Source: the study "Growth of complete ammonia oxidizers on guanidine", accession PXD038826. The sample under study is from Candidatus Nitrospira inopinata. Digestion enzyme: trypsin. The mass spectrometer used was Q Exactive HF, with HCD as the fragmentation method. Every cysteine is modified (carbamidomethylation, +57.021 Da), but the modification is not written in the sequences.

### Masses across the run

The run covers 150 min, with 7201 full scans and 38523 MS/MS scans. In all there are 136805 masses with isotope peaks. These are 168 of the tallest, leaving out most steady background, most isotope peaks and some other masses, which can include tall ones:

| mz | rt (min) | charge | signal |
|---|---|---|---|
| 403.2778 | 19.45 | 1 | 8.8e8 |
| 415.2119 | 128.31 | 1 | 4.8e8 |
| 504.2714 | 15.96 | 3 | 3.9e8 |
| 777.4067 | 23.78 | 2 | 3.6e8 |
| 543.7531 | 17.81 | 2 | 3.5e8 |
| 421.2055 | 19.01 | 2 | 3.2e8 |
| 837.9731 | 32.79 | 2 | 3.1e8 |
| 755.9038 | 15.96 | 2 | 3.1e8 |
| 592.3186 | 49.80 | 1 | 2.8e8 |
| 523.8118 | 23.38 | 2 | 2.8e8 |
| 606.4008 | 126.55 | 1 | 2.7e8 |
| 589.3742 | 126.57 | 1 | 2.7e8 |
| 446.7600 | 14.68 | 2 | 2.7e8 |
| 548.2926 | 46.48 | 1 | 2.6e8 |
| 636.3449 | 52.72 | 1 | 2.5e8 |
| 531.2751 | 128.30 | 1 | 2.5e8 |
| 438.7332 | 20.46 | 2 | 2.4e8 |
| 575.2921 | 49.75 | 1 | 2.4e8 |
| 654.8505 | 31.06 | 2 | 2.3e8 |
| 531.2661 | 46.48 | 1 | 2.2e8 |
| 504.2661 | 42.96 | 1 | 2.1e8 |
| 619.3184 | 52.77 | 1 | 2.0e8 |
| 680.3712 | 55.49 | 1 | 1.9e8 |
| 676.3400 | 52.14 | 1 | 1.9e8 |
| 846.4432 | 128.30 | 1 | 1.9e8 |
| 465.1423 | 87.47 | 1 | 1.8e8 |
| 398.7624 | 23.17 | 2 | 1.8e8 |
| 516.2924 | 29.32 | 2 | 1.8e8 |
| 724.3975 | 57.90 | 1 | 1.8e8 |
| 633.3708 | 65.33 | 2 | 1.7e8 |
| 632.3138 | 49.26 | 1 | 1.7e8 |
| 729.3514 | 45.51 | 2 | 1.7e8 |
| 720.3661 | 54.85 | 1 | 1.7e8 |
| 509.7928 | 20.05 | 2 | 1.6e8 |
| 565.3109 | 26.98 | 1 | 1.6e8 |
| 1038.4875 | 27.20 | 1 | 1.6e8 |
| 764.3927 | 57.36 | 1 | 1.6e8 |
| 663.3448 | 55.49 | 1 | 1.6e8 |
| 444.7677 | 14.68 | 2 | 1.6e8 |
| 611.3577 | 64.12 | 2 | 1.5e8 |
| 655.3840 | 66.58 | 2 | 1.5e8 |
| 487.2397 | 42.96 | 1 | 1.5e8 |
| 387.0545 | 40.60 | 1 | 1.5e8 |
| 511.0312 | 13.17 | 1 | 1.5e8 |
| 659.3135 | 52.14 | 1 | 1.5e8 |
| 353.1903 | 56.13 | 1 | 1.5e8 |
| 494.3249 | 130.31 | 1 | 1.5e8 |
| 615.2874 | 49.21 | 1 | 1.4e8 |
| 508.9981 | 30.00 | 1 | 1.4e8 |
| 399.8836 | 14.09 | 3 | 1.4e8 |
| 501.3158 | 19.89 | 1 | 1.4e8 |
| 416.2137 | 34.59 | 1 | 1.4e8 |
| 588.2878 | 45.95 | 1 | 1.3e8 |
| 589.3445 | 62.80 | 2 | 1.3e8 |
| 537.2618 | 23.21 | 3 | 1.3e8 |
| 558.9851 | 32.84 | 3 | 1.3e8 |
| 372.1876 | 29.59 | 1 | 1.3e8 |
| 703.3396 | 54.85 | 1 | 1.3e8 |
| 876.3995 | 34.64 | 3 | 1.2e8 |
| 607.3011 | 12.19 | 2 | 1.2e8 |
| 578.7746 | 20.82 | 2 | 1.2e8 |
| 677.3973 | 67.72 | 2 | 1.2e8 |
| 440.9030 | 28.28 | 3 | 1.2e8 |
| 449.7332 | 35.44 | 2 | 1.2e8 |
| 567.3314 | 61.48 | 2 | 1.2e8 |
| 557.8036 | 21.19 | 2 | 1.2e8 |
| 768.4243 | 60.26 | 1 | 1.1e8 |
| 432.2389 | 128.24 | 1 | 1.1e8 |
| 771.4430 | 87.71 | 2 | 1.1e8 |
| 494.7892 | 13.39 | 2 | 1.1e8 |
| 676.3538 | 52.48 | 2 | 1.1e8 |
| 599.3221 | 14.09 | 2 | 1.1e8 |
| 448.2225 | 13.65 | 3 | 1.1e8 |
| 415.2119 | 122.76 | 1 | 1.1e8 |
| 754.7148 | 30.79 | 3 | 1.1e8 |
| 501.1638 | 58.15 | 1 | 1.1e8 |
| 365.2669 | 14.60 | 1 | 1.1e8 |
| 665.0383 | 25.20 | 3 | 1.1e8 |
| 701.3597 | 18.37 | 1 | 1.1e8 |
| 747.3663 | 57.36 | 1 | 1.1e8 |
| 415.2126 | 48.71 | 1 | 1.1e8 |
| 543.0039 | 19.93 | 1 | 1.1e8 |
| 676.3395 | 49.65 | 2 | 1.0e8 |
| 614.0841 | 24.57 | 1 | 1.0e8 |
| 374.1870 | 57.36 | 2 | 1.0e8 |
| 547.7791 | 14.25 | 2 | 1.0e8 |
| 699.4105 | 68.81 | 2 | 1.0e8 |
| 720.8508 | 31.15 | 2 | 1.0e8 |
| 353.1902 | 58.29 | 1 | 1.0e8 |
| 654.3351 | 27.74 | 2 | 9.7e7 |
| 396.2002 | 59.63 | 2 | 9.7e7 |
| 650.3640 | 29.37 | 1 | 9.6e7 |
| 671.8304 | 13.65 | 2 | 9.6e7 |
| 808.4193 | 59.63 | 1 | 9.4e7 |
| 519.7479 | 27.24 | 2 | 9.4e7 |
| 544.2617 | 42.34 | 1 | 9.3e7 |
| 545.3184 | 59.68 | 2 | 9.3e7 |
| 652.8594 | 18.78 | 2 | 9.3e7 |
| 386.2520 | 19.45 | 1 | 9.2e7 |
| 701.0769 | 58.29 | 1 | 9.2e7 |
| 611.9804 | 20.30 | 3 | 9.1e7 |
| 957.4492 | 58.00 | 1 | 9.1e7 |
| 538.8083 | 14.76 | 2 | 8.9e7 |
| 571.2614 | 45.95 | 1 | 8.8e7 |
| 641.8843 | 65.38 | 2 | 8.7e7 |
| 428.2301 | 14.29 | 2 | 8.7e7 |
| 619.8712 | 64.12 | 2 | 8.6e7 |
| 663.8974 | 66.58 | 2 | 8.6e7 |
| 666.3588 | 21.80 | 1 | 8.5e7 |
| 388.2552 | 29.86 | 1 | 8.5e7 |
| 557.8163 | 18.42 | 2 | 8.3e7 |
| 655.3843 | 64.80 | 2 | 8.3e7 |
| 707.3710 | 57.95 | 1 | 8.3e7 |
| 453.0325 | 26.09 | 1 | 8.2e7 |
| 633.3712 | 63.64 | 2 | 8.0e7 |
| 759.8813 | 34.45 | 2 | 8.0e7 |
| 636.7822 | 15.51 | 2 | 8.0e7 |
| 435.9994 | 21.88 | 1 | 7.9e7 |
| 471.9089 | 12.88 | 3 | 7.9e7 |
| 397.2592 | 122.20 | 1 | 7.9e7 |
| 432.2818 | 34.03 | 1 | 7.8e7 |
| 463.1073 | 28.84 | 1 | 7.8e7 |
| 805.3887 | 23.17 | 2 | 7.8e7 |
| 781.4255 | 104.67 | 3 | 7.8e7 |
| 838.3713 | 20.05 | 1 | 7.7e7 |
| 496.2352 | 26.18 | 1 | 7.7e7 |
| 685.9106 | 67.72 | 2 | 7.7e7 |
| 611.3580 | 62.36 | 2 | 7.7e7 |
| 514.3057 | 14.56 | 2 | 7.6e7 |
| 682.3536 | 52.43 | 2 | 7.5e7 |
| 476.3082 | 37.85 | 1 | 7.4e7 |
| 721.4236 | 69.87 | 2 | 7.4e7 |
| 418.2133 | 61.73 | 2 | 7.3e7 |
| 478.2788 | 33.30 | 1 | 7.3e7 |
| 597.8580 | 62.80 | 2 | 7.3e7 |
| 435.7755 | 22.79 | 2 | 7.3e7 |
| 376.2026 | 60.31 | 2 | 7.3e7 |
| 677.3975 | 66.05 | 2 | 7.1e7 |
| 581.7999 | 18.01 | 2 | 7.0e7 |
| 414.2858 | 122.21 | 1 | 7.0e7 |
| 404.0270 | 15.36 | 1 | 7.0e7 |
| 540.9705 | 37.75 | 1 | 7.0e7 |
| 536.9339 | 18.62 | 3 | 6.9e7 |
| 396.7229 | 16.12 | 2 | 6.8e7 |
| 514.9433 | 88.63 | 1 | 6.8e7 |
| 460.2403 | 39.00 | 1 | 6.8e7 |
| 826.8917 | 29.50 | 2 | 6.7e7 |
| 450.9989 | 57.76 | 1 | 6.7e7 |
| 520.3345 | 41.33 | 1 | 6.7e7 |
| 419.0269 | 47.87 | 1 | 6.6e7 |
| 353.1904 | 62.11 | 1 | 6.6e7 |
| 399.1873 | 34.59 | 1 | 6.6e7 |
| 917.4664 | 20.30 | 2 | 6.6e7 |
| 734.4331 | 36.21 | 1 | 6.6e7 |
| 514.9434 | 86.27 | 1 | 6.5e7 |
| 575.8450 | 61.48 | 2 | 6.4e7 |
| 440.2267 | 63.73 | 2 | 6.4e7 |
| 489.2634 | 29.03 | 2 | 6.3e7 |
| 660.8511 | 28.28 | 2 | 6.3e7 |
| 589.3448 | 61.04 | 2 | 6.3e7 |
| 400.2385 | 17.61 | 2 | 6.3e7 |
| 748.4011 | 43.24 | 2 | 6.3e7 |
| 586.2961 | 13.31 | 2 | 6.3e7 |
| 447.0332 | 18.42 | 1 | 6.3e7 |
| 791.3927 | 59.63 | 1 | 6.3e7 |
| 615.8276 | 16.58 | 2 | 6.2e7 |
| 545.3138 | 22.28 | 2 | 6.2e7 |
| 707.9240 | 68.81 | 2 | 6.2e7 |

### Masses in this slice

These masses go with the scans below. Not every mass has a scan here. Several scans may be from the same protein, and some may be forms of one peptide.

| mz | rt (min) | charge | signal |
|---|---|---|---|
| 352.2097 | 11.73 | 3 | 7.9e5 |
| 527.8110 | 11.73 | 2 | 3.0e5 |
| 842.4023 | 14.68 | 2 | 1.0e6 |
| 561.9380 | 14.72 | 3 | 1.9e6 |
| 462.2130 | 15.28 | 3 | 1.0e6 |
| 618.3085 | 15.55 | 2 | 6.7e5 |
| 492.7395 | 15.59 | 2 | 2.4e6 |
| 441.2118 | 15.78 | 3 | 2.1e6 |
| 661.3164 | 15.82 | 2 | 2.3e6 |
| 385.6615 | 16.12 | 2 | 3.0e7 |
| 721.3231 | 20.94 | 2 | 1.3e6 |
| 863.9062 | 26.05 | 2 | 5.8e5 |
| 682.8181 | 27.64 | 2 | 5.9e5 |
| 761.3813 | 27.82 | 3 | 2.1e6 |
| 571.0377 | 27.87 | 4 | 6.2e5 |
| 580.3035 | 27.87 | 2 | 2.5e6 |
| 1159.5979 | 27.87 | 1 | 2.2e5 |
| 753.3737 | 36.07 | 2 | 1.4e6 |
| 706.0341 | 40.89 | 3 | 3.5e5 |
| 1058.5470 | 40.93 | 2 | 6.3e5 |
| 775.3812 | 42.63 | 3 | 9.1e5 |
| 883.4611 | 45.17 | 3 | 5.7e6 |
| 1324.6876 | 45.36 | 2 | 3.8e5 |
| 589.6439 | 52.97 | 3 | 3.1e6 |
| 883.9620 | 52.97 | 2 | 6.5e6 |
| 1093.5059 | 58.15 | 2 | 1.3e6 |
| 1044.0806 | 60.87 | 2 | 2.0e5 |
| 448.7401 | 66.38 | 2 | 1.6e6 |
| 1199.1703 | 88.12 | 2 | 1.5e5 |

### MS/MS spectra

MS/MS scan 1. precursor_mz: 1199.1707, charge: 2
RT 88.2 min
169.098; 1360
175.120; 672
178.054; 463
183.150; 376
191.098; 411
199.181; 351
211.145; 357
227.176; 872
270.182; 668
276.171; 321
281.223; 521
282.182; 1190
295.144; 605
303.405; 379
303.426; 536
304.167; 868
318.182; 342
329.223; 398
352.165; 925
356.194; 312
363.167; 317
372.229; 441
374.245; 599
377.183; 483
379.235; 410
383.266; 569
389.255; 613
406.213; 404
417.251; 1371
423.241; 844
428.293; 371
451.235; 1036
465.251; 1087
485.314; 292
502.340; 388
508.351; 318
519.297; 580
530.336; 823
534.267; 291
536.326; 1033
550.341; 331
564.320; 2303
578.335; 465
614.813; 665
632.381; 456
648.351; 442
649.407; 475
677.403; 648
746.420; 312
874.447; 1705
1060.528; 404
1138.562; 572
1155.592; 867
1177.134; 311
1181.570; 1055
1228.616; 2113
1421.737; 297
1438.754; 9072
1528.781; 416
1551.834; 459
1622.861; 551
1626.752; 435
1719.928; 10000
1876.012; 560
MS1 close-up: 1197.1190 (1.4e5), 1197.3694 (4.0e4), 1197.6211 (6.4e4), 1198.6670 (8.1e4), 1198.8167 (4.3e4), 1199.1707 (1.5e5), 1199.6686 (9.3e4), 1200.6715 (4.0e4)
Labelled peaks:
y1 +R 175.120
y6 648.351
y8 +PE 874.447
y9 +W 1060.528
y11 +PA 1228.616
y11++ 614.813
y13 +PL 1438.754
y14 +I 1551.834
y15 +A 1622.861
y16 +P 1719.928
y18 +GV 1876.012
b2 +IL 227.176
b3 +F 374.245
b5 +FG 578.335
b6 +V 677.403
y13-NH3 1421.737
a2 199.181
a5 550.341
a6 649.407
int PA 169.098
int IP-CO 183.150
int IP 211.145
int PAI 282.182
int FF 295.144
int FGV 304.167
int FFG 352.165
int PAIP 379.235
int FFGV 451.235
int LFFG 465.251
Interpretation: ILFFGVPAIPLPAWPELMAGTR at M+1 (confidence 99%)
Protein: Putative Efflux transporter, membrane fusion protein (NITINOP_0488, A0A0S4KQK5, Candidatus Nitrospira)

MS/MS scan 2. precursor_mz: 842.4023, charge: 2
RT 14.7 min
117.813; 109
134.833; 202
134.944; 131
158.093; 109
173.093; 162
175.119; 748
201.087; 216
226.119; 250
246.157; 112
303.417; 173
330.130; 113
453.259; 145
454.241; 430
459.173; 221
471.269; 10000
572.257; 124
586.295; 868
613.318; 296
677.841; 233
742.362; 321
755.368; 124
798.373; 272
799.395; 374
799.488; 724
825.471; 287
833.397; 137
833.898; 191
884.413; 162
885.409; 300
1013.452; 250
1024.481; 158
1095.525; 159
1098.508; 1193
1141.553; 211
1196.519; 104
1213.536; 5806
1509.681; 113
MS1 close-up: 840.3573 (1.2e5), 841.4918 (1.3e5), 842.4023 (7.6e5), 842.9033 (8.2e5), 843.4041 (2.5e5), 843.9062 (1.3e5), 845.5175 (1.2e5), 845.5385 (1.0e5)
Labelled peaks:
y1 +R 175.119
y2 +A 246.157
y4 +PQ 471.269
y5 +D 586.295
y7 +PD 798.373
y8 +S 885.409
y11++ +LAR 613.318
y12++ +E 677.841
y13++ +E 742.362
b2 +AE 201.087
b3 +E 330.130
b4 +E 459.173
b5 +L 572.257
b7 +AR 799.395
b10 +SPD 1098.508
b11 +D 1213.536
b14 +PQA 1509.681
y1-NH3 158.093
y4-H2O 453.259
y4-NH3 454.241
y9-NH3 1024.481
y10-NH3 1095.525
b11-NH3 1196.519
a2 173.093
parent-H2O++ 833.397
int PQ 226.119
parent-H2O++ isotope 833.898
Interpretation: AEEELARSPDDPQAR (confidence 99%)
Protein: Cytokinin riboside 5'-monophosphate phosphoribohydrolase (NITINOP_0860, A0A0S4KU13, Candidatus Nitrospira)

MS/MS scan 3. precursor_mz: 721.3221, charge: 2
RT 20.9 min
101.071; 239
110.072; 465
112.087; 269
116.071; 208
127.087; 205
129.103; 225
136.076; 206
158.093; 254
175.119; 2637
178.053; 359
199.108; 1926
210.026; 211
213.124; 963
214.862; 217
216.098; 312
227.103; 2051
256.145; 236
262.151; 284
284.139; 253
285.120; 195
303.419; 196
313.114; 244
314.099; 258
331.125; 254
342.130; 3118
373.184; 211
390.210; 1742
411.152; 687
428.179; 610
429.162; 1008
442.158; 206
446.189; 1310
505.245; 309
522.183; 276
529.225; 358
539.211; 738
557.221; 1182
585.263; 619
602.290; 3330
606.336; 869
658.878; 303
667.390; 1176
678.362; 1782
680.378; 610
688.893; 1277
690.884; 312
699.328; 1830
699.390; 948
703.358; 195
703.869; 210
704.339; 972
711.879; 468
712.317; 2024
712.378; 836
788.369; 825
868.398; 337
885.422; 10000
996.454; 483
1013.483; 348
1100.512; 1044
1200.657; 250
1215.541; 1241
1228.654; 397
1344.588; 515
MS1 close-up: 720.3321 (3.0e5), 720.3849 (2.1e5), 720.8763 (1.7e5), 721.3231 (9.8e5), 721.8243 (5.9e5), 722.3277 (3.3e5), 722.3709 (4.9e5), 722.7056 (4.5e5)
Labelled peaks:
y1 +R 175.119
y2 +S 262.151
y3 +Q 390.210
y5 +PD 602.290
y6 +W 788.369
y7 +P 885.422
y8 +Q 1013.483
y9 +S 1100.512
y10 +D 1215.541
y11 +E 1344.588
b2 +PE 227.103
b3 +D 342.130
b4 +S 429.162
b5 +Q 557.221
y1-NH3 158.093
y3-NH3 373.184
y5-NH3 585.263
y7-NH3 868.398
y8-NH3 996.454
b4-H2O 411.152
b5-H2O 539.211
a2 199.108
a5 529.225
parent-H2O++ 712.317
int SQ 216.098
int PW-CO 256.145
int PW 284.139
int DSQ-H2O 313.114
int DSQ 331.125
int DSQP 428.179
immonium Q 101.071
immonium R-NH3 112.087
Interpretation: PEDSQPWPDQSR (confidence 99%)
Protein: Putative Efflux transporter, membrane fusion protein (NITINOP_0488, A0A0S4KQK5, Candidatus Nitrospira)

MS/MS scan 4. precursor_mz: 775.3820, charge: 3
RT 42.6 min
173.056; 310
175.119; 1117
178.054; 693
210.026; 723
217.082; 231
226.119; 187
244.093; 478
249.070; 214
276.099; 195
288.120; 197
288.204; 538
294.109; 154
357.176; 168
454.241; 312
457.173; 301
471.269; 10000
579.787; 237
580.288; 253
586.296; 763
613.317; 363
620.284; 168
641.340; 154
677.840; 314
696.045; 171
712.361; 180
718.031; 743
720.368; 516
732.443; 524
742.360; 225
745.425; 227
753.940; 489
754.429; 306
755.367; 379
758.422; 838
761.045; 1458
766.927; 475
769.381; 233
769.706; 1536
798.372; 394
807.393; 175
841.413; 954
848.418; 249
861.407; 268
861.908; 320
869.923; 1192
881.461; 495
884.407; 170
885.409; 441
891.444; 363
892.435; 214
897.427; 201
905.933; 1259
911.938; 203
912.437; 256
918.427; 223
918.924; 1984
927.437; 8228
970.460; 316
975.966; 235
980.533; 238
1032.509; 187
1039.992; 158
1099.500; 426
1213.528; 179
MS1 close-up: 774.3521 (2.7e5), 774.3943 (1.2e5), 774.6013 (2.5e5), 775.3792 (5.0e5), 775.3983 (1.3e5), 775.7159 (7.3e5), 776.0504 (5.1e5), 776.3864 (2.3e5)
Relative to scan 2, this peptide measures about 640.33 Da heavier. Shared peaks include scan 2's y1, y4, y5, y7, y8, y11++, y12++ and y13++. Shifted by that mass: scan 2's b2 to 841.413 (b7 here), b3 to 970.460 (b8 here), b4 to 1099.500 (b9 here).
Labelled peaks:
y1 +R 175.119
y4 +PQA 471.269
y5 +D 586.296
y7 +PD 798.372
y8 +S 885.409
y11++ +LAR 613.317
y12++ +E 677.840
y13++ +E 742.360
y19+++ 718.031
b1 +[Carbamyl]-E 173.056
b2 +A 244.093
b3 +L 357.176
b5 +QR 641.340
b7 +AE 841.413
b8 +E 970.460
b9 +E 1099.500
b12++ +LAR 720.368
b15++ +SPD 869.923
b16++ +D 927.437
b17++ +P 975.966
b18++ +Q 1039.992
y4-NH3 454.241
y16-NH3++ 911.938
y18-NH3++ 1032.509
b13-NH3++ 755.367
b15-NH3++ 861.407
b16-H2O++ 918.427
b16-NH3++ 918.924
parent-H2O+++ 769.381
parent-NH3+++ 769.706
int PQ 226.119
b15-NH3++ isotope 861.908
y16-NH3++ isotope 912.437
Interpretation: [Carbamyl]-EALQRAEEELARSPDDPQAR (confidence 85%)
Protein: Cytokinin riboside 5'-monophosphate phosphoribohydrolase (NITINOP_0860, A0A0S4KU13, Candidatus Nitrospira)

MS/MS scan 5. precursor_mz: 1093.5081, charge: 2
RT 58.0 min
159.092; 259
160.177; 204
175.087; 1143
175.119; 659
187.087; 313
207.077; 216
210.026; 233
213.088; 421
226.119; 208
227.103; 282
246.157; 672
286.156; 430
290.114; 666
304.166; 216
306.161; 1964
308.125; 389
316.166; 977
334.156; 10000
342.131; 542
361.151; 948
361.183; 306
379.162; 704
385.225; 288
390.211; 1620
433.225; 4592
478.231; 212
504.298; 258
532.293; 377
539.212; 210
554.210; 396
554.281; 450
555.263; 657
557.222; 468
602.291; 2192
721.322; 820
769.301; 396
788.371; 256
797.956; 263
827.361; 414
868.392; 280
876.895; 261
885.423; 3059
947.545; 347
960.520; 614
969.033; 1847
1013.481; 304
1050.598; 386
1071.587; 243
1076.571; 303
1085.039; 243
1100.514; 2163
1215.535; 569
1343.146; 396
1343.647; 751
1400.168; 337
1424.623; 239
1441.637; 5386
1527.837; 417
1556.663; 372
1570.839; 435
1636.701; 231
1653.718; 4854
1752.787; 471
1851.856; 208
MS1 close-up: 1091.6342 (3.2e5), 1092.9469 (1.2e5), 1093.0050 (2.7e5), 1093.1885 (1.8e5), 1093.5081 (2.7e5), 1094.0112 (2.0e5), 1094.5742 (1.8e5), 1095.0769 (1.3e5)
Labelled peaks:
y1 +R 175.119
y3 +QS 390.211
y5 +PD 602.291
y6 +W 788.371
y7 +P 885.423
y8 +Q 1013.481
y9 +S 1100.514
y10 +D 1215.535
y12 +PE 1441.637
y12++ 721.322
y13 +D 1556.663
y14 +P 1653.718
y14++ 827.361
y15 +V 1752.787
y15++ 876.895
y16 +V 1851.856
b2 +FW 334.156
b3 +V 433.225
b4 +V 532.293
y7-NH3 868.392
y12-NH3 1424.623
y14-NH3 1636.701
a2 306.161
a4 504.298
int PD 213.088
int QP 226.119
int PE 227.103
int WV 286.156
int DPE 342.131
int WVV 385.225
int PDPED 554.210
int PEDSQ 557.222
immonium W 159.092
Interpretation: FWVVPDPEDSQPWPDQSR at M+1 (confidence 99%)
Protein: Putative Efflux transporter, membrane fusion protein (NITINOP_0488, A0A0S4KQK5, Candidatus Nitrospira)

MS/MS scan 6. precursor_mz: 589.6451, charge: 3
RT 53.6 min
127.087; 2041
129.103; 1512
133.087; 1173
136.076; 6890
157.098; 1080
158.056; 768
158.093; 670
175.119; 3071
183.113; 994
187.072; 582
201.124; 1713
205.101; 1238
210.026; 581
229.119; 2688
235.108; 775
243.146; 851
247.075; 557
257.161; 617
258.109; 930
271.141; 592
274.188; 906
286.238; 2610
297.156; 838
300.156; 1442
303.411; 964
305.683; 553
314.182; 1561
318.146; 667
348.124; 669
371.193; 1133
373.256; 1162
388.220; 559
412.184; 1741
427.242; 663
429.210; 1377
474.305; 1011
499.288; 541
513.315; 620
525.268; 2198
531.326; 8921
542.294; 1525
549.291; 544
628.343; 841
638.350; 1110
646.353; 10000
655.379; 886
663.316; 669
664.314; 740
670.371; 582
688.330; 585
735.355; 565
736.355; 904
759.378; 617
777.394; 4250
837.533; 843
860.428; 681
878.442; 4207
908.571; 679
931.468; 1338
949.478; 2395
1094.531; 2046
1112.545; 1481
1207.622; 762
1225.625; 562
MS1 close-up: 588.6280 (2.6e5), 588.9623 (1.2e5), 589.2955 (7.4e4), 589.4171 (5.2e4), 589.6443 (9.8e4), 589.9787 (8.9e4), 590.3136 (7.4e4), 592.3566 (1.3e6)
Labelled peaks:
y1 +R 175.119
y2 +V 274.188
y3 +V 373.256
y4 +T 474.305
y5 +G 531.326
y6 +D 646.353
y7 +M 777.394
y8 +T 878.442
y9 +A 949.478
y10 +Y 1112.545
y11 +I 1225.625
b2 +ID 229.119
b3 +A 300.156
b4 +A 371.193
b5 +K[Carbamyl] 542.294
b6 +I 655.379
y1-NH3 158.093
y2-NH3 257.161
y5-H2O 513.315
y6-H2O 628.343
y7-H2O 759.378
y8-H2O 860.428
y9-H2O 931.468
y10-H2O 1094.531
y11-H2O 1207.622
b5-NH3 525.268
b6-NH3 638.350
a2 201.124
int DA 187.072
int YA 235.108
int AK[Carbamyl] 243.146
int MD 247.075
int DAA 258.109
int AAK[Carbamyl] 314.182
int TMD 348.124
int DAAK[Carbamyl] 429.210
immonium Y 136.076
Interpretation: IDAAK[Carbamyl]IYATMDGTVVR (confidence 90%)
Protein: Putative Efflux transporter, membrane fusion protein (NITINOP_0488, A0A0S4KQK5, Candidatus Nitrospira)

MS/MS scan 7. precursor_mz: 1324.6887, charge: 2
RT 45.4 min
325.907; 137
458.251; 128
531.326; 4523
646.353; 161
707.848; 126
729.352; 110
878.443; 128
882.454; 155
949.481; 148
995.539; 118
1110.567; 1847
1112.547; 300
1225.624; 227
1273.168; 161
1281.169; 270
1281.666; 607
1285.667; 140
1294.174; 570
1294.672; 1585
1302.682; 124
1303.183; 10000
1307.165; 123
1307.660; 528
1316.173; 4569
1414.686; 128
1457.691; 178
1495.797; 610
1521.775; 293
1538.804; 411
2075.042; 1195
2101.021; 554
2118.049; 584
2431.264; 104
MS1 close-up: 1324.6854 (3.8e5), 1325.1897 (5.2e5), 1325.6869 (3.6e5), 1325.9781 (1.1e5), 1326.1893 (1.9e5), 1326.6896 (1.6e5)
Labelled peaks:
y5 531.326
y6 +D 646.353
y8 +TM 878.443
y9 +A 949.481
y10 +Y 1112.547
y11 +I 1225.624
y14 +AAK[Carbamyl] 1538.804
b7 882.454
b8 +I 995.539
b9 +D 1110.567
b18 2118.049
y14-NH3 1521.775
b18-NH3 2101.021
parent-NH3++ 1316.173
Interpretation: LQNNQQRIDAAK[Carbamyl]IYATMDGTVVR (confidence 35%)
Protein: Putative Efflux transporter, membrane fusion protein (NITINOP_0488, A0A0S4KQK5, Candidatus Nitrospira), if the peptide is right

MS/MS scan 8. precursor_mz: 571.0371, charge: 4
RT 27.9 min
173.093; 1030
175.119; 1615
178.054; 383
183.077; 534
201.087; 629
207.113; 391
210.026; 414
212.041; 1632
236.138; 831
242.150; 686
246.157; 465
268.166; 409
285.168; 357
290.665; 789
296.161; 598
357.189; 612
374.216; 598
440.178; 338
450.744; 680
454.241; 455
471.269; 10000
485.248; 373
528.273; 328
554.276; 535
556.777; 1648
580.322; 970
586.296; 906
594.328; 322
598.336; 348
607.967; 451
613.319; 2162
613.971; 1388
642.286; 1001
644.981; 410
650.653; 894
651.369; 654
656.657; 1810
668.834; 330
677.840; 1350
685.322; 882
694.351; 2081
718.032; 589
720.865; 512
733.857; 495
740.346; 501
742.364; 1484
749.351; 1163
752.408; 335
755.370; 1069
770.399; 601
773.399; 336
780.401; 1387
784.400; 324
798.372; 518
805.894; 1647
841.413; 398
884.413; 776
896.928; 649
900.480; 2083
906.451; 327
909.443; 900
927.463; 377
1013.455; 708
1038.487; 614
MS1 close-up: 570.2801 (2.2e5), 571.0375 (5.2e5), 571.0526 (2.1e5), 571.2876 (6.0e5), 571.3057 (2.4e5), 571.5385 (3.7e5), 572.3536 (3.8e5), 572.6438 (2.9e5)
Compared with scan 4, this peptide measures about 43.00 Da lighter. The peaks in common include that scan's y1, y4, y5, y7, y11++, y12++, y13++ and y19+++. Shifted by that mass: that scan's b2 to 201.087, b5 to 598.336, b8 to 927.463.
Labelled peaks:
y1 +R 175.119
y2 +A 246.157
y3 +Q 374.216
y4 +P 471.269
y4++ 236.138
y5 +D 586.296
y7 +PD 798.372
y10++ +ARS 556.777
y11++ +L 613.319
y12++ +E 677.840
y13++ +E 742.364
y16+++ +RAE 613.971
y17+++ +Q 656.657
y18+++ +L 694.351
y19+++ +A 718.032
b2 +EA 201.087
b5 +LQR 598.336
b8 +AEE 927.463
y3-NH3 357.189
y4-NH3 454.241
y12-H2O++ 668.834
b2-H2O 183.077
b3-H2O 296.161
b5-H2O 580.322
b5-H2O++ 290.665
b7-H2O 780.401
b8-H2O 909.443
b9-H2O 1038.487
b16-H2O++ 896.928
a2 173.093
int LQ 242.150
int QR 285.168
int QRAE 485.248
Interpretation: EALQRAEEELARSPDDPQAR (confidence 99%)
Protein: Cytokinin riboside 5'-monophosphate phosphoribohydrolase (NITINOP_0860, A0A0S4KU13, Candidatus Nitrospira)

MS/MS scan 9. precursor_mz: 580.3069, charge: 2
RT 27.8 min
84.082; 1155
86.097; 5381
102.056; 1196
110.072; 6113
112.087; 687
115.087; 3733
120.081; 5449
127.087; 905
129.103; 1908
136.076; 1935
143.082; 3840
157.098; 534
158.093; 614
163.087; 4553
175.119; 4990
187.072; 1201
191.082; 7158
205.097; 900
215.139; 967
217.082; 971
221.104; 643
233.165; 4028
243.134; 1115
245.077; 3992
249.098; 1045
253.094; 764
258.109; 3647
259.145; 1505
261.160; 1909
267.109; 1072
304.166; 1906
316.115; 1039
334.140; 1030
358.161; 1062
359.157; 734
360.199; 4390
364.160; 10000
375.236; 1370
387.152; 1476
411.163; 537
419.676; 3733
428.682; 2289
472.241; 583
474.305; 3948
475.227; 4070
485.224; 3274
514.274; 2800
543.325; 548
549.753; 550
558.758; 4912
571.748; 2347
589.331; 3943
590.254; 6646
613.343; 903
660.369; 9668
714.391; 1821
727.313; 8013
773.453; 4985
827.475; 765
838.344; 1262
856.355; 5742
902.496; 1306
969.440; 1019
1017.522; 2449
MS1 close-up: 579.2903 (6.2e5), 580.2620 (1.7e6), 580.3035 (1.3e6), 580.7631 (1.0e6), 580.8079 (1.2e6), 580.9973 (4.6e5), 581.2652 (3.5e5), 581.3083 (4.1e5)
Labelled peaks:
y1 +R 175.119
y3 +TV 375.236
y4 +V 474.305
y5 +D 589.331
y6 +A 660.369
y7 +L 773.453
y8 +E 902.496
y9 +D 1017.522
b2 +AA 143.082
b3 +D 258.109
b4 +E 387.152
y1-NH3 158.093
a2 115.087
a4 359.157
int ADE 316.115
int DEL 358.161
immonium L/I 86.097
immonium E 102.056
immonium R-NH3 112.087
Interpretation: AADELADVTVR (confidence 90%)
Protein: Putative Efflux transporter, membrane fusion protein (NITINOP_0488, A0A0S4KQK5, Candidatus Nitrospira)

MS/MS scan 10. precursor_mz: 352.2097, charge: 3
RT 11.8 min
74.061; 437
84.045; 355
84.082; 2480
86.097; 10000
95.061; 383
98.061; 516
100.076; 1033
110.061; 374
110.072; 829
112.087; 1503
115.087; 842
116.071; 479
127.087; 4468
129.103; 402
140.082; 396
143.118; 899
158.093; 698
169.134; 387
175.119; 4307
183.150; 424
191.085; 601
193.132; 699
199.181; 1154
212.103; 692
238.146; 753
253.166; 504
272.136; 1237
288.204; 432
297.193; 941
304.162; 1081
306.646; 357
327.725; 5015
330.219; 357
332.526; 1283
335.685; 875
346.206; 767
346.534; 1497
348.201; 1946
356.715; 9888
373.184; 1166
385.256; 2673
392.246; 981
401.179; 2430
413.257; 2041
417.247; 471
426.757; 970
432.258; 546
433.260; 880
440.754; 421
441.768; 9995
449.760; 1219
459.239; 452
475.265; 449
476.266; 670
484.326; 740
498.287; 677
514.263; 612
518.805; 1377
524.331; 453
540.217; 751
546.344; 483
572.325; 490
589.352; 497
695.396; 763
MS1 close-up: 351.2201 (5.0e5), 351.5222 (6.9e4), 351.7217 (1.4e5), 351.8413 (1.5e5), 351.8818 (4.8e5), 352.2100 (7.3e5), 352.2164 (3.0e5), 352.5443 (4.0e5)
Labelled peaks:
y1 +R 175.119
y2 +I 288.204
y3 +P 385.256
y3++ 193.132
y5++ +LR 327.725
y6++ +E 392.246
y7++ +D 449.760
b2 +RD 272.136
b3 +E 401.179
b4 +L 514.263
b5++ +R 335.685
b7++ +PI 440.754
y1-NH3 158.093
y4-NH3 524.331
a3 373.184
parent-H2O+++ 346.206
parent-NH3+++ 346.534
immonium E-H2O 84.045
immonium L/I 86.097
immonium R-NH3 112.087
Interpretation: RDELRPIR (confidence 99%)
Protein: Cytokinin riboside 5'-monophosphate phosphoribohydrolase (NITINOP_0860, A0A0S4KU13, Candidatus Nitrospira)

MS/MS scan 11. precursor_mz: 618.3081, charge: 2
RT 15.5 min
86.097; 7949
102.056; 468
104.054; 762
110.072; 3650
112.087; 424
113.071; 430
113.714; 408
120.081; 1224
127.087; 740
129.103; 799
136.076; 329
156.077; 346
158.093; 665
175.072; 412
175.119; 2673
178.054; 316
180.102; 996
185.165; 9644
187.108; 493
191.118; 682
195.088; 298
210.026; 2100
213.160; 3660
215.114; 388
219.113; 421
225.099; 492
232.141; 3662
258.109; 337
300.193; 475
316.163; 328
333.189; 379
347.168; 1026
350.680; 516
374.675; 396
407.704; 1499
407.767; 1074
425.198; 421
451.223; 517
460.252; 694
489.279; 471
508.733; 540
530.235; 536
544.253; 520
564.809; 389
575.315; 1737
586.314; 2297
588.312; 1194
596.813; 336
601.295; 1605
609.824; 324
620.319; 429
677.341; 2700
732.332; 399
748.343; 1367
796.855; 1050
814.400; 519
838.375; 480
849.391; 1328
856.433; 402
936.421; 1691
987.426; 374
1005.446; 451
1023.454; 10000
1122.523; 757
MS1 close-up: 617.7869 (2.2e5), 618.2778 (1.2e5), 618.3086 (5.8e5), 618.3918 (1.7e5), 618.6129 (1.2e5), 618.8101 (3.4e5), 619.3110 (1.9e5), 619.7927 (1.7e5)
Labelled peaks:
y1 +R 175.119
y2 +G 232.141
y3 +D 347.168
y4 +I 460.252
y5 +Q 588.312
y6 +C 748.343
y6++ 374.675
y7 +T 849.391
y7++ 425.198
y8 +S 936.421
y9 +S 1023.454
y10 +V 1122.523
b2 +IV 213.160
b3 +S 300.193
y1-NH3 158.093
y2-NH3 215.114
y9-H2O 1005.446
a2 185.165
int SS 175.072
int VS 187.108
immonium L/I 86.097
immonium R-NH3 112.087
Interpretation: IVSSTCQIDGR (confidence 99%)
Protein: Cytokinin riboside 5'-monophosphate phosphoribohydrolase (NITINOP_0860, A0A0S4KU13, Candidatus Nitrospira)
Probable co-eluting peptide: FADSHGMASVGR/2 at m/z 617.79, with b2 219.113, y5 489.279, y6 620.319, y7 677.341, y8 814.400

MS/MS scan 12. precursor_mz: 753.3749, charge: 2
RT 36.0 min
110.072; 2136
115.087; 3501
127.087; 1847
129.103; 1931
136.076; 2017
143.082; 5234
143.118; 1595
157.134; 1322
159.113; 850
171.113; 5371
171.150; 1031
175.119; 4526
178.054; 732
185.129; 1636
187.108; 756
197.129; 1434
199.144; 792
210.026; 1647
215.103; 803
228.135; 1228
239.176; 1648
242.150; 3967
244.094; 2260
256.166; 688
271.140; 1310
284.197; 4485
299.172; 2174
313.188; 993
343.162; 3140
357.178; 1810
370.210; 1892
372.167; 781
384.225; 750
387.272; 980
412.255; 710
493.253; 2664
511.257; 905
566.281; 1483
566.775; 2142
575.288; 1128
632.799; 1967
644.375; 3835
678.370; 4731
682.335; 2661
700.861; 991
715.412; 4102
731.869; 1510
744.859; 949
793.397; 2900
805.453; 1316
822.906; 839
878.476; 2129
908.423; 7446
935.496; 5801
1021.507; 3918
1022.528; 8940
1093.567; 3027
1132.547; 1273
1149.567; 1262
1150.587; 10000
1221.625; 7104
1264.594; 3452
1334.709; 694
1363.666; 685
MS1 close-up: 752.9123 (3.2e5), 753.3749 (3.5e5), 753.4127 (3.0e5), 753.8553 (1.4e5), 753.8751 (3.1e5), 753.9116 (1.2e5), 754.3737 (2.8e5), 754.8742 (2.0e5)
Labelled peaks:
y1 +R 175.119
y4 +GNF 493.253
y6 +GK 678.370
y7 +D 793.397
y8 +D 908.423
y9 +I 1021.507
y9++ 511.257
y10 +Q 1149.567
y10++ 575.288
y11 +D 1264.594
y11++ 632.799
y12 +V 1363.666
y12++ 682.335
b1 +[Carbamyl]-V 143.082
b2 +V 242.150
b3 +D 357.178
y10-NH3 1132.547
y10-H2O++ 566.281
y10-NH3++ 566.775
a1 115.087
parent-NH3++ 744.859
int VDQ 343.162
Interpretation: [Carbamyl]-VVDQIDDGKGNFR (confidence 85%)
Protein: Putative Efflux transporter, membrane fusion protein (NITINOP_0488, A0A0S4KQK5, Candidatus Nitrospira)

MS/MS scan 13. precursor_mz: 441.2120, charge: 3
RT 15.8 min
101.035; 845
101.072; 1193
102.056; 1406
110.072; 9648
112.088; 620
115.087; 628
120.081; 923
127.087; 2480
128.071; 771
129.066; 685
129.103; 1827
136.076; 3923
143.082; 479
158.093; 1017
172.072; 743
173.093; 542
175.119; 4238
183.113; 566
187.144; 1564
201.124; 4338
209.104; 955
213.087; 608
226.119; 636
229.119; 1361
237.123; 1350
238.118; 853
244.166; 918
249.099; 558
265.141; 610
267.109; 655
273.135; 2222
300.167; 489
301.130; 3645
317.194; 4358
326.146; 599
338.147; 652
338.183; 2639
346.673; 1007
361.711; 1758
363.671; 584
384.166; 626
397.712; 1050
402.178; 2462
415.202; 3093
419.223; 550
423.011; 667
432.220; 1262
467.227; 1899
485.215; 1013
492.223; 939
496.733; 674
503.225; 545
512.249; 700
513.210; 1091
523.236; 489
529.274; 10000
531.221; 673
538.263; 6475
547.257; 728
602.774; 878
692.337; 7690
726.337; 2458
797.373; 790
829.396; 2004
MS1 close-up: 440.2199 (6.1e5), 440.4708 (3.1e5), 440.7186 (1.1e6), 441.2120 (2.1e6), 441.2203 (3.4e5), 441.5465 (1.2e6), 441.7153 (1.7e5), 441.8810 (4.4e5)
Labelled peaks:
y1 +R 175.119
y3 +AA 317.194
y4 +D 432.220
y5 +P 529.274
y5++ 265.141
y6 +Y 692.337
y6++ 346.673
y7 +H 829.396
y7++ 415.202
y8++ +Y 496.733
y9++ +T 547.257
b2 +VE 229.119
b8++ 503.225
y1-NH3 158.093
y3-NH3 300.167
y5-NH3 512.249
y10-H2O++ 602.774
a2 201.124
int AA-CO 115.087
int AA 143.082
int PD 213.087
int YH-CO 273.135
int YH 301.130
int TYH-H2O 384.166
int TYH 402.178
int HYPD 513.210
int ETYH 531.221
immonium E 102.056
immonium H 110.072
immonium R-NH3 112.088
immonium Y 136.076
Interpretation: VETYHYPDAAR (confidence 99%)
Protein: Putative Carboxymethylenebutenolidase (NITINOP_2104, A0A0S4KXC4, Candidatus Nitrospira)

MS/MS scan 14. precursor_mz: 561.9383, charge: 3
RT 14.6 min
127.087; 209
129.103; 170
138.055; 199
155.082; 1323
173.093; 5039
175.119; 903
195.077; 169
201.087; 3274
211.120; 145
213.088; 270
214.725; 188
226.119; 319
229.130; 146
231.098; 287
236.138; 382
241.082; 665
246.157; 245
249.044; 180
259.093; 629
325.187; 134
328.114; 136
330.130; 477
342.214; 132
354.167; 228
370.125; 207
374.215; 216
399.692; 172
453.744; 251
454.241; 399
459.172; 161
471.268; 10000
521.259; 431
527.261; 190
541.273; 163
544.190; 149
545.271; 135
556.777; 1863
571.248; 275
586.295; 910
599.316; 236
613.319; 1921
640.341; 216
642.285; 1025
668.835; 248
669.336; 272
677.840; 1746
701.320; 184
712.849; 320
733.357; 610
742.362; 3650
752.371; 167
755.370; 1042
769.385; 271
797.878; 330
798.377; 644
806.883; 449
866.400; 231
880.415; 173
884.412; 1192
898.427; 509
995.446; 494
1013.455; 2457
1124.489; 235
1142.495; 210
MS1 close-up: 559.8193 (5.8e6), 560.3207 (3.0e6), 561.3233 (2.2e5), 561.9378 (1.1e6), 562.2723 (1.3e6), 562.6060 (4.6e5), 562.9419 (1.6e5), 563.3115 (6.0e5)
Same neutral mass as scan 2, at another charge and at about the same time. The peaks in common include that scan's y1, y2, y4, y5, y7, y11++, y12++ and y13++.
Labelled peaks:
y1 +R 175.119
y2 +A 246.157
y3 +Q 374.215
y4 +P 471.268
y4++ 236.138
y5 +D 586.295
y6 +D 701.320
y7 +P 798.377
y7++ 399.692
y9++ +RS 521.259
y10++ +A 556.777
y11++ +L 613.319
y12++ +E 677.840
y13++ +E 742.362
y14++ +E 806.883
b2 +AE 201.087
b3 +E 330.130
b4 +E 459.172
y2-NH3 229.130
y4-NH3 454.241
y12-H2O++ 668.835
y13-H2O++ 733.357
y14-H2O++ 797.878
a2 173.093
int PD 213.088
int PQ 226.119
int EE-CO 231.098
int EE-H2O 241.082
int EE 259.093
int PDD 328.114
y12-H2O++ isotope 669.336
Interpretation: AEEELARSPDDPQAR (confidence 99%)
Protein: Cytokinin riboside 5'-monophosphate phosphoribohydrolase (NITINOP_0860, A0A0S4KU13, Candidatus Nitrospira)

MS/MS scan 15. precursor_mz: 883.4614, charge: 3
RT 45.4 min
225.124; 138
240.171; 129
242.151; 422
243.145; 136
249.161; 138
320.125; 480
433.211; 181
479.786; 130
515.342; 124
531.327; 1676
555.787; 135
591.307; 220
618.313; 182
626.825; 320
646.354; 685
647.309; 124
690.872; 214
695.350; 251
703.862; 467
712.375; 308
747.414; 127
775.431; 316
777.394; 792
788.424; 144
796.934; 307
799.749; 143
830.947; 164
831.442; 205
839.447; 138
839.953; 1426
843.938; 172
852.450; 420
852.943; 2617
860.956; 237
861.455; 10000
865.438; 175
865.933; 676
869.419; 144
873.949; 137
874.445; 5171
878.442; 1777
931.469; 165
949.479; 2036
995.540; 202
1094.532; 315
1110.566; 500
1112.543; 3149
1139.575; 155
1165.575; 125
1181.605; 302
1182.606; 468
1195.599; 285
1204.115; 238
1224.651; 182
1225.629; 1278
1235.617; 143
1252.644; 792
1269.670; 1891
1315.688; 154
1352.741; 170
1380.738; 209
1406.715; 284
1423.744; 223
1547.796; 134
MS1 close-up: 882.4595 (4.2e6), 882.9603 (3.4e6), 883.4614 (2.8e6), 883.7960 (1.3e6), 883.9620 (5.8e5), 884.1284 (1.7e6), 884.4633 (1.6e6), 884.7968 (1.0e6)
Compared with scan 6, the neutral mass is about 881.45 Da heavier. The peaks in common include that scan's y5, y6, y7, y8, y9, y10 and y11. Shifted by that mass: that scan's b2 to 1110.566 (b9 here), b3 to 1181.605 (b10 here), b4 to 1252.644 (b11 here), b5 to 1423.744 (b12 here).
Labelled peaks:
y5 531.327
y6 +D 646.354
y7 +M 777.394
y8 +T 878.442
y9 +A 949.479
y10 +Y 1112.543
y11 +I 1225.629
y21++ 1204.115
b2 +LQ 242.151
b8 995.540
b9 +D 1110.566
b9++ 555.787
b10 +A 1181.605
b10++ 591.307
b11 +A 1252.644
b11++ 626.825
b12 +K[Carbamyl] 1423.744
b12++ 712.375
y9-H2O 931.469
y10-H2O 1094.532
y21-NH3++ 1195.599
b2-NH3 225.124
b7-NH3 865.438
b11-NH3 1235.617
b11-NH3++ 618.313
b12-NH3 1406.715
b12-NH3++ 703.862
a11 1224.651
Interpretation: LQNNQQRIDAAK[Carbamyl]IYATMDGTVVR (confidence 90%)
Protein: Putative Efflux transporter, membrane fusion protein (NITINOP_0488, A0A0S4KQK5, Candidatus Nitrospira)

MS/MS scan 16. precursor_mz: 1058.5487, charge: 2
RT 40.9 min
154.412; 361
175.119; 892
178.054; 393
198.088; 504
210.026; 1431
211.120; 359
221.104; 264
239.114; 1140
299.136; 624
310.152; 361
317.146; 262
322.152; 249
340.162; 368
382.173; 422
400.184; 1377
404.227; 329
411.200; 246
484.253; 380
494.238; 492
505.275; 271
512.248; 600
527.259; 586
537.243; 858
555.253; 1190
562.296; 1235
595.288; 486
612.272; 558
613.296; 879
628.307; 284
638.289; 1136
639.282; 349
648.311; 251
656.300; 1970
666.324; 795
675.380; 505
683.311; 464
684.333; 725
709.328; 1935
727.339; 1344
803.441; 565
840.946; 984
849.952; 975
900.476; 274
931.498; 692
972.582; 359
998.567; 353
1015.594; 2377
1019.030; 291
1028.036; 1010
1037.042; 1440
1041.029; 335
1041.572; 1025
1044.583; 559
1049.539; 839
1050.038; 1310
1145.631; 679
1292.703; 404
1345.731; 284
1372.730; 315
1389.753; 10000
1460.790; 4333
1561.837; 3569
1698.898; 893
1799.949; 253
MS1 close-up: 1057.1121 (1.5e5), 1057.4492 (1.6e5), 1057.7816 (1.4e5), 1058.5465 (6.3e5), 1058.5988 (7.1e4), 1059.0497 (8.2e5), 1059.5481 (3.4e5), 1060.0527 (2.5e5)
Labelled peaks:
y1 +R 175.119
y4 +GTA 404.227
y5 +T 505.275
y6 +G 562.296
y7 +I 675.380
y8 +Q 803.441
y9 +Q 931.498
y10 +L 1044.583
y11 +T 1145.631
y12 +F 1292.703
y13 +P 1389.753
y14 +A 1460.790
y15 +T 1561.837
y16 +H 1698.898
y16++ 849.952
y17 +T 1799.949
y17++ 900.476
b3 +[Carbamyl]-TAT 317.146
b5 +TH 555.253
b6 +T 656.300
b7 +A 727.339
y13-NH3 1372.730
y16-H2O++ 840.946
b2-H2O 198.088
b3-H2O 299.136
b4-H2O 400.184
b5-H2O 537.243
b6-H2O 638.289
b7-H2O 709.328
a5 527.259
a6 628.307
parent-H2O++ 1049.539
parent-NH3++ 1050.038
int TH-CO 211.120
int TH-H2O 221.104
int TH 239.114
int HTA 310.152
int TTH-H2O 322.152
int TTH 340.162
int ATTH 411.200
Interpretation: [Carbamyl]-TATTHTAPFTLQQIGTGTAR (confidence 90%)
Protein: Putative Carboxymethylenebutenolidase (NITINOP_2104, A0A0S4KXC4, Candidatus Nitrospira)

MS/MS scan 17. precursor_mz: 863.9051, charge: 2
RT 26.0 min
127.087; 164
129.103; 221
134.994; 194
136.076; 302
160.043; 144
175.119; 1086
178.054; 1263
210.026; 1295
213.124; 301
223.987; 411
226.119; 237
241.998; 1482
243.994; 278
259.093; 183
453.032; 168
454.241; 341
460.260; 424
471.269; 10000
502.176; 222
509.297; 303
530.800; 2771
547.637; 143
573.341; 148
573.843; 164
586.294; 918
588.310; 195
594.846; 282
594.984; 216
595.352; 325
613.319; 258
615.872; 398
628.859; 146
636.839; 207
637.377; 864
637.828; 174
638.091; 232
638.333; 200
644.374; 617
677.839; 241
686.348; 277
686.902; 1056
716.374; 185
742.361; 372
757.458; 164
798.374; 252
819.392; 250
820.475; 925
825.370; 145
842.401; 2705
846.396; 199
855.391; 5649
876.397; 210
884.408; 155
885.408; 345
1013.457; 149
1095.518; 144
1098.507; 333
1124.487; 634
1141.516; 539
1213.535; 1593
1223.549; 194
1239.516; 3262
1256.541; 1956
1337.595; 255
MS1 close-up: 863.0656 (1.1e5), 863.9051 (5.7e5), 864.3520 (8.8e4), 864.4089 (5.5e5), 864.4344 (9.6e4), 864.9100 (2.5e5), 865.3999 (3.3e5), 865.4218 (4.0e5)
Relative to scan 14, this peptide measures about 43.00 Da heavier. Recurring here: that scan's y1, y4, y5, y7, y11++, y12++ and y13++. Moved by the same mass: scan 14's b4 to 502.176.
Labelled peaks:
y1 +R 175.119
y4 +PQA 471.269
y5 +D 586.294
y7 +PD 798.374
y8 +S 885.408
y11++ +LAR 613.319
y12++ +E 677.839
y13++ +E 742.361
b4 502.176
b7 +LAR 842.401
b10 +SPD 1141.516
b11 +D 1256.541
y4-NH3 454.241
y10-NH3 1095.518
b7-NH3 825.370
b10-NH3 1124.487
b11-NH3 1239.516
parent-NH3++ 855.391
int PQ 226.119
int EE 259.093
Interpretation: [Carbamyl]-AEEELARSPDDPQAR (confidence 85%)
Protein: Cytokinin riboside 5'-monophosphate phosphoribohydrolase (NITINOP_0860, A0A0S4KU13, Candidatus Nitrospira)

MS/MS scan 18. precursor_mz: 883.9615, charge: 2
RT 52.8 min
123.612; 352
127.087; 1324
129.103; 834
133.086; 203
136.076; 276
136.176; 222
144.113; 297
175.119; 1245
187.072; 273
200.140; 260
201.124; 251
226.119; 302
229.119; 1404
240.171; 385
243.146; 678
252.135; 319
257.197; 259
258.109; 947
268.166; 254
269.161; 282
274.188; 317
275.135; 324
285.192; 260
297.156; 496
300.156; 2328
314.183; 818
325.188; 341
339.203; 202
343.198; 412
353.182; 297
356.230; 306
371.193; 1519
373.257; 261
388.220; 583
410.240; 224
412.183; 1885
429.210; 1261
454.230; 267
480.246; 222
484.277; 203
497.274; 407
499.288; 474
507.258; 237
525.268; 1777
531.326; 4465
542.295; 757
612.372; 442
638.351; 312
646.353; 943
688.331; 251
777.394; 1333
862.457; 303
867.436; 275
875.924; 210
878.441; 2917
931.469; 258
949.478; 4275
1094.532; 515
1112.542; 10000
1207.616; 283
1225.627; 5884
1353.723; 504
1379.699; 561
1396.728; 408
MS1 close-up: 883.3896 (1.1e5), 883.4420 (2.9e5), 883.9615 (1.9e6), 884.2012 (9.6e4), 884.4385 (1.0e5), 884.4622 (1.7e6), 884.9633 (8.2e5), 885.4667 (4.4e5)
The same neutral mass as scan 6, in a different charge state. Recurring here: that scan's y3, y5, y6, y7, y8, y9, y10 and y11.
Labelled peaks:
y1 +R 175.119
y2 +V 274.188
y3 +V 373.257
y5 +GT 531.326
y6 +D 646.353
y7 +M 777.394
y8 +T 878.441
y9 +A 949.478
y10 +Y 1112.542
y11 +I 1225.627
y12 +K[Carbamyl] 1396.728
b2 +ID 229.119
b3 +A 300.156
b4 +A 371.193
b5 +K[Carbamyl] 542.295
y3-NH3 356.230
y9-H2O 931.469
y10-H2O 1094.532
y11-H2O 1207.616
y12-NH3 1379.699
b4-H2O 353.182
b5-NH3 525.268
b6-NH3 638.351
a2 201.124
a4 343.198
int DA 187.072
int AK[Carbamyl] 243.146
int K[Carbamyl]I-CO 257.197
int DAA 258.109
int K[Carbamyl]I 285.192
int AAK[Carbamyl] 314.183
int DAAK[Carbamyl] 429.210
immonium Y 136.076
Interpretation: IDAAK[Carbamyl]IYATMDGTVVR (confidence 90%)
Protein: Putative Efflux transporter, membrane fusion protein (NITINOP_0488, A0A0S4KQK5, Candidatus Nitrospira)

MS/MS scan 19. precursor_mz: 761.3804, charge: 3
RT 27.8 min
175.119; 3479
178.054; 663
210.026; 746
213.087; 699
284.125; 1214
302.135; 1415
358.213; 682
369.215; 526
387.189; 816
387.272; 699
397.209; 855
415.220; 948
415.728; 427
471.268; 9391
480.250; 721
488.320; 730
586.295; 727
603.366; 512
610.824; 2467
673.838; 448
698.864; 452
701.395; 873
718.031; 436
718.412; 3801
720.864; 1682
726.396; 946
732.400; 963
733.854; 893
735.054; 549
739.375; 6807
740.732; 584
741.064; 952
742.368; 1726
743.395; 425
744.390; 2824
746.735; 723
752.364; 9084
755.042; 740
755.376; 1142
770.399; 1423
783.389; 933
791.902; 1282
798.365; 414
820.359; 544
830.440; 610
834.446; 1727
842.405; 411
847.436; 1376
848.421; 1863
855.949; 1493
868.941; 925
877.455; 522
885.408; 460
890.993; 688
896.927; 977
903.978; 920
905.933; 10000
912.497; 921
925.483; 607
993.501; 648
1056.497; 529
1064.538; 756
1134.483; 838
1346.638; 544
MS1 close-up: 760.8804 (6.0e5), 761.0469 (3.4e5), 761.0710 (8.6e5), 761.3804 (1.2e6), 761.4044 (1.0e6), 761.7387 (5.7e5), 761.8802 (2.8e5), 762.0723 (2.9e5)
Labelled peaks:
y1 +R 175.119
y4 +PQA 471.268
y5 +D 586.295
y8 +SPD 885.408
y15++ 842.405
y19+++ 718.031
b9 1056.497
b12++ +LAR 698.864
b15++ +SPD 848.421
b16++ +D 905.933
b16-H2O++ 896.927
parent-H2O+++ 755.042
parent-NH3+++ 755.376
Interpretation: EALQRAEEELARSPDDPQAR at M+1 (confidence 90%)
Protein: Cytokinin riboside 5'-monophosphate phosphoribohydrolase (NITINOP_0860, A0A0S4KU13, Candidatus Nitrospira)

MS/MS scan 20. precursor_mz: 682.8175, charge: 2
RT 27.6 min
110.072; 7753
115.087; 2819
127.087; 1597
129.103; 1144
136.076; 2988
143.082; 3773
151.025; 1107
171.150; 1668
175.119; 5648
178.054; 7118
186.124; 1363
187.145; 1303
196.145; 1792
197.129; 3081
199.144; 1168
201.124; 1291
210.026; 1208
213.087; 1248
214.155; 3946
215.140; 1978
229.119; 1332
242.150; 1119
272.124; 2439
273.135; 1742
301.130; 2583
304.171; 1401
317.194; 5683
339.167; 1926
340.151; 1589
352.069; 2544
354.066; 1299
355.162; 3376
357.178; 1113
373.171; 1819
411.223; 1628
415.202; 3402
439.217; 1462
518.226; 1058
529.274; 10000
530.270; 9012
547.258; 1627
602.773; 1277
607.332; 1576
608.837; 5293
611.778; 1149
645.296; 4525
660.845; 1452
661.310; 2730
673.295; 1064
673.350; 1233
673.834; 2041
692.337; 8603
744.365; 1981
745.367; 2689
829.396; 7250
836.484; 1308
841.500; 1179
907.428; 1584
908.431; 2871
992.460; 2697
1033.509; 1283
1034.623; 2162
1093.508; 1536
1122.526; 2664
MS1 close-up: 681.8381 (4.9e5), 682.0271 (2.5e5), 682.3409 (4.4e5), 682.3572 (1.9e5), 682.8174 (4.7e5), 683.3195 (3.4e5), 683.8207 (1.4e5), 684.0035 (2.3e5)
Against scan 13, this peptide measures about 43.01 Da heavier. Shared peaks include scan 13's y1, y3, y5, y6, y7, y7++ and y9++. Moved by the same mass: scan 13's b2 to 272.124.
Labelled peaks:
y1 +R 175.119
y3 +AA 317.194
y5 +PD 529.274
y6 +Y 692.337
y7 +H 829.396
y7++ 415.202
y8 +Y 992.460
y9 +T 1093.508
y9++ 547.258
y10++ +E 611.778
b1 +[Carbamyl]-V 143.082
b2 +E 272.124
b3 +T 373.171
b5 +YH 673.295
y10-H2O++ 602.773
b3-H2O 355.162
b4-H2O 518.226
a1 115.087
a5 645.296
int PD 213.087
int YH-CO 273.135
int YH 301.130
immonium H 110.072
immonium Y 136.076
Interpretation: [Carbamyl]-VETYHYPDAAR (confidence 90%)
Protein: Putative Carboxymethylenebutenolidase (NITINOP_2104, A0A0S4KXC4, Candidatus Nitrospira)

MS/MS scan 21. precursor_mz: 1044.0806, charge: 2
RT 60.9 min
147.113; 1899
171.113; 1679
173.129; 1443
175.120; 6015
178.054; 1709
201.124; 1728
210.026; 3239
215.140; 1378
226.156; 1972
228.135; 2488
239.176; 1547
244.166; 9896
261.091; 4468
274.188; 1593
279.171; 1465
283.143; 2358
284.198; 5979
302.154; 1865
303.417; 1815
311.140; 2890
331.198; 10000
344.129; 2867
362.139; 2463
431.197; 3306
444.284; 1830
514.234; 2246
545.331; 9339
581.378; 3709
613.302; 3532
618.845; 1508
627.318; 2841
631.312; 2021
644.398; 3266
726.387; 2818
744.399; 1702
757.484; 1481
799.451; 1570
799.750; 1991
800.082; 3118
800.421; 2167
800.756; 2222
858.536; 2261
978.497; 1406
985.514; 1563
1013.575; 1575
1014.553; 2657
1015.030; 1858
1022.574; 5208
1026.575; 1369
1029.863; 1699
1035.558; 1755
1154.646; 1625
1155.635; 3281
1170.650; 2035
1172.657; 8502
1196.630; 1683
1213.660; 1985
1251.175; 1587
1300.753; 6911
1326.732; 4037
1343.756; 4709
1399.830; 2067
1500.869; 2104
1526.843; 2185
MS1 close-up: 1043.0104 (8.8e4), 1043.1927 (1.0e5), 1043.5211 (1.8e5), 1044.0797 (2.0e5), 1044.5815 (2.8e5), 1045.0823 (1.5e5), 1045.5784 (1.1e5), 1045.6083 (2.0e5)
Labelled peaks:
y1 +K 147.113
y2 +P 244.166
y3 +S 331.198
y4 +L 444.284
y5 +T 545.331
y6 +V 644.398
y7 +L 757.484
y8 +T 858.536
y11 +QGE 1172.657
y12 +K[Carbamyl] 1343.756
b2 +IG 171.113
b3 +I 284.198
b7 744.399
y2-H2O 226.156
y11-H2O 1154.646
y11-NH3 1155.635
y12-NH3 1326.732
y14-NH3 1526.843
b6-H2O 627.318
b7-H2O 726.387
parent-NH3++ 1035.558
int TV-CO 173.129
int TV 201.124
int TL 215.140
int ME 261.091
int GIM 302.154
int MET-H2O 344.129
int MET 362.139
int GIME 431.197
Interpretation: IGIMETVK[Carbamyl]QGETLVTLSPK (confidence 90%)
Protein: Putative Efflux transporter, membrane fusion protein (NITINOP_0488, A0A0S4KQK5, Candidatus Nitrospira)

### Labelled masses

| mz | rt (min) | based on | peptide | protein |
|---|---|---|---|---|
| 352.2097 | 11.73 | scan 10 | RDELRPIR | Cytokinin riboside 5'-monophosphate phosphoribohydrolase (A0A0S4KU13) |
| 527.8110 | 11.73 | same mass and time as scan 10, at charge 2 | RDELRPIR | Cytokinin riboside 5'-monophosphate phosphoribohydrolase (A0A0S4KU13) |
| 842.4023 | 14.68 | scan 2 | AEEELARSPDDPQAR | Cytokinin riboside 5'-monophosphate phosphoribohydrolase (A0A0S4KU13) |
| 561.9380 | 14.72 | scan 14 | AEEELARSPDDPQAR | Cytokinin riboside 5'-monophosphate phosphoribohydrolase (A0A0S4KU13) |
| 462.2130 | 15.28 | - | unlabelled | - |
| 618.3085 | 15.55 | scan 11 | IVSSTCQIDGR | Cytokinin riboside 5'-monophosphate phosphoribohydrolase (A0A0S4KU13) |
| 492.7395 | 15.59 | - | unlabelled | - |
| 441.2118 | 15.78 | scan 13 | VETYHYPDAAR | Putative Carboxymethylenebutenolidase (A0A0S4KXC4) |
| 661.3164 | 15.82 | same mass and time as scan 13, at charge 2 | VETYHYPDAAR | Putative Carboxymethylenebutenolidase (A0A0S4KXC4) |
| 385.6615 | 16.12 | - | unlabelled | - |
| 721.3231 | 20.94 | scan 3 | PEDSQPWPDQSR | Putative Efflux transporter, membrane fusion protein (A0A0S4KQK5) |
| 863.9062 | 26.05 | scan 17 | [Carbamyl]-AEEELARSPDDPQAR | Cytokinin riboside 5'-monophosphate phosphoribohydrolase (A0A0S4KU13) |
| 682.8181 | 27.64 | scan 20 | [Carbamyl]-VETYHYPDAAR | Putative Carboxymethylenebutenolidase (A0A0S4KXC4) |
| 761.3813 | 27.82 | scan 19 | EALQRAEEELARSPDDPQAR at M+1 | Cytokinin riboside 5'-monophosphate phosphoribohydrolase (A0A0S4KU13) |
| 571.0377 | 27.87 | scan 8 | EALQRAEEELARSPDDPQAR | Cytokinin riboside 5'-monophosphate phosphoribohydrolase (A0A0S4KU13) |
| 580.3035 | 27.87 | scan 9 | AADELADVTVR | Putative Efflux transporter, membrane fusion protein (A0A0S4KQK5) |
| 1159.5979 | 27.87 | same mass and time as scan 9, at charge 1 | AADELADVTVR | Putative Efflux transporter, membrane fusion protein (A0A0S4KQK5) |
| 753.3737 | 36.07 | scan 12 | [Carbamyl]-VVDQIDDGKGNFR | Putative Efflux transporter, membrane fusion protein (A0A0S4KQK5) |
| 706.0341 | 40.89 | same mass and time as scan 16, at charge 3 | [Carbamyl]-TATTHTAPFTLQQIGTGTAR | Putative Carboxymethylenebutenolidase (A0A0S4KXC4) |
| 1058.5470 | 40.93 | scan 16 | [Carbamyl]-TATTHTAPFTLQQIGTGTAR | Putative Carboxymethylenebutenolidase (A0A0S4KXC4) |
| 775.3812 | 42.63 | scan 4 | [Carbamyl]-EALQRAEEELARSPDDPQAR | Cytokinin riboside 5'-monophosphate phosphoribohydrolase (A0A0S4KU13) |
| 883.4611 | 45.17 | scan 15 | LQNNQQRIDAAK[Carbamyl]IYATMDGTVVR | Putative Efflux transporter, membrane fusion protein (A0A0S4KQK5) |
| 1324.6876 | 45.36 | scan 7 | LQNNQQRIDAAK[Carbamyl]IYATMDGTVVR (only a guess) | Putative Efflux transporter, membrane fusion protein (A0A0S4KQK5), if the peptide is right |
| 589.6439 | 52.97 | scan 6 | IDAAK[Carbamyl]IYATMDGTVVR | Putative Efflux transporter, membrane fusion protein (A0A0S4KQK5) |
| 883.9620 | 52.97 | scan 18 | IDAAK[Carbamyl]IYATMDGTVVR | Putative Efflux transporter, membrane fusion protein (A0A0S4KQK5) |
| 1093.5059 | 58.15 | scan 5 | FWVVPDPEDSQPWPDQSR at M+1 | Putative Efflux transporter, membrane fusion protein (A0A0S4KQK5) |
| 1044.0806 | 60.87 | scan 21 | IGIMETVK[Carbamyl]QGETLVTLSPK | Putative Efflux transporter, membrane fusion protein (A0A0S4KQK5) |
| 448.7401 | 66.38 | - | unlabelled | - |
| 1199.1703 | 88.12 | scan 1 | ILFFGVPAIPLPAWPELMAGTR at M+1 | Putative Efflux transporter, membrane fusion protein (A0A0S4KQK5) |

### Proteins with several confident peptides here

- Scans 1, 3, 5, 6, 9, 12, 15, 18 and 21: 8 peptides of Putative Efflux transporter, membrane fusion protein (NITINOP_0488, A0A0S4KQK5, Candidatus Nitrospira). These scans cover residues 288-321, 325-343, 369-390 and 396-426 of its 480 residues. Scan 7 may belong here too.
- Scans 2, 4, 8, 10, 11, 14, 17 and 19: 4 peptides of Cytokinin riboside 5'-monophosphate phosphoribohydrolase (NITINOP_0860, A0A0S4KU13, Candidatus Nitrospira). These scans cover residues 32-39, 76-95 and 120-130 of its 283 residues.
- Scans 13, 16 and 20: 2 peptides of Putative Carboxymethylenebutenolidase (NITINOP_2104, A0A0S4KXC4, Candidatus Nitrospira). These scans cover residues 2-21 and 221-231 of its 265 residues.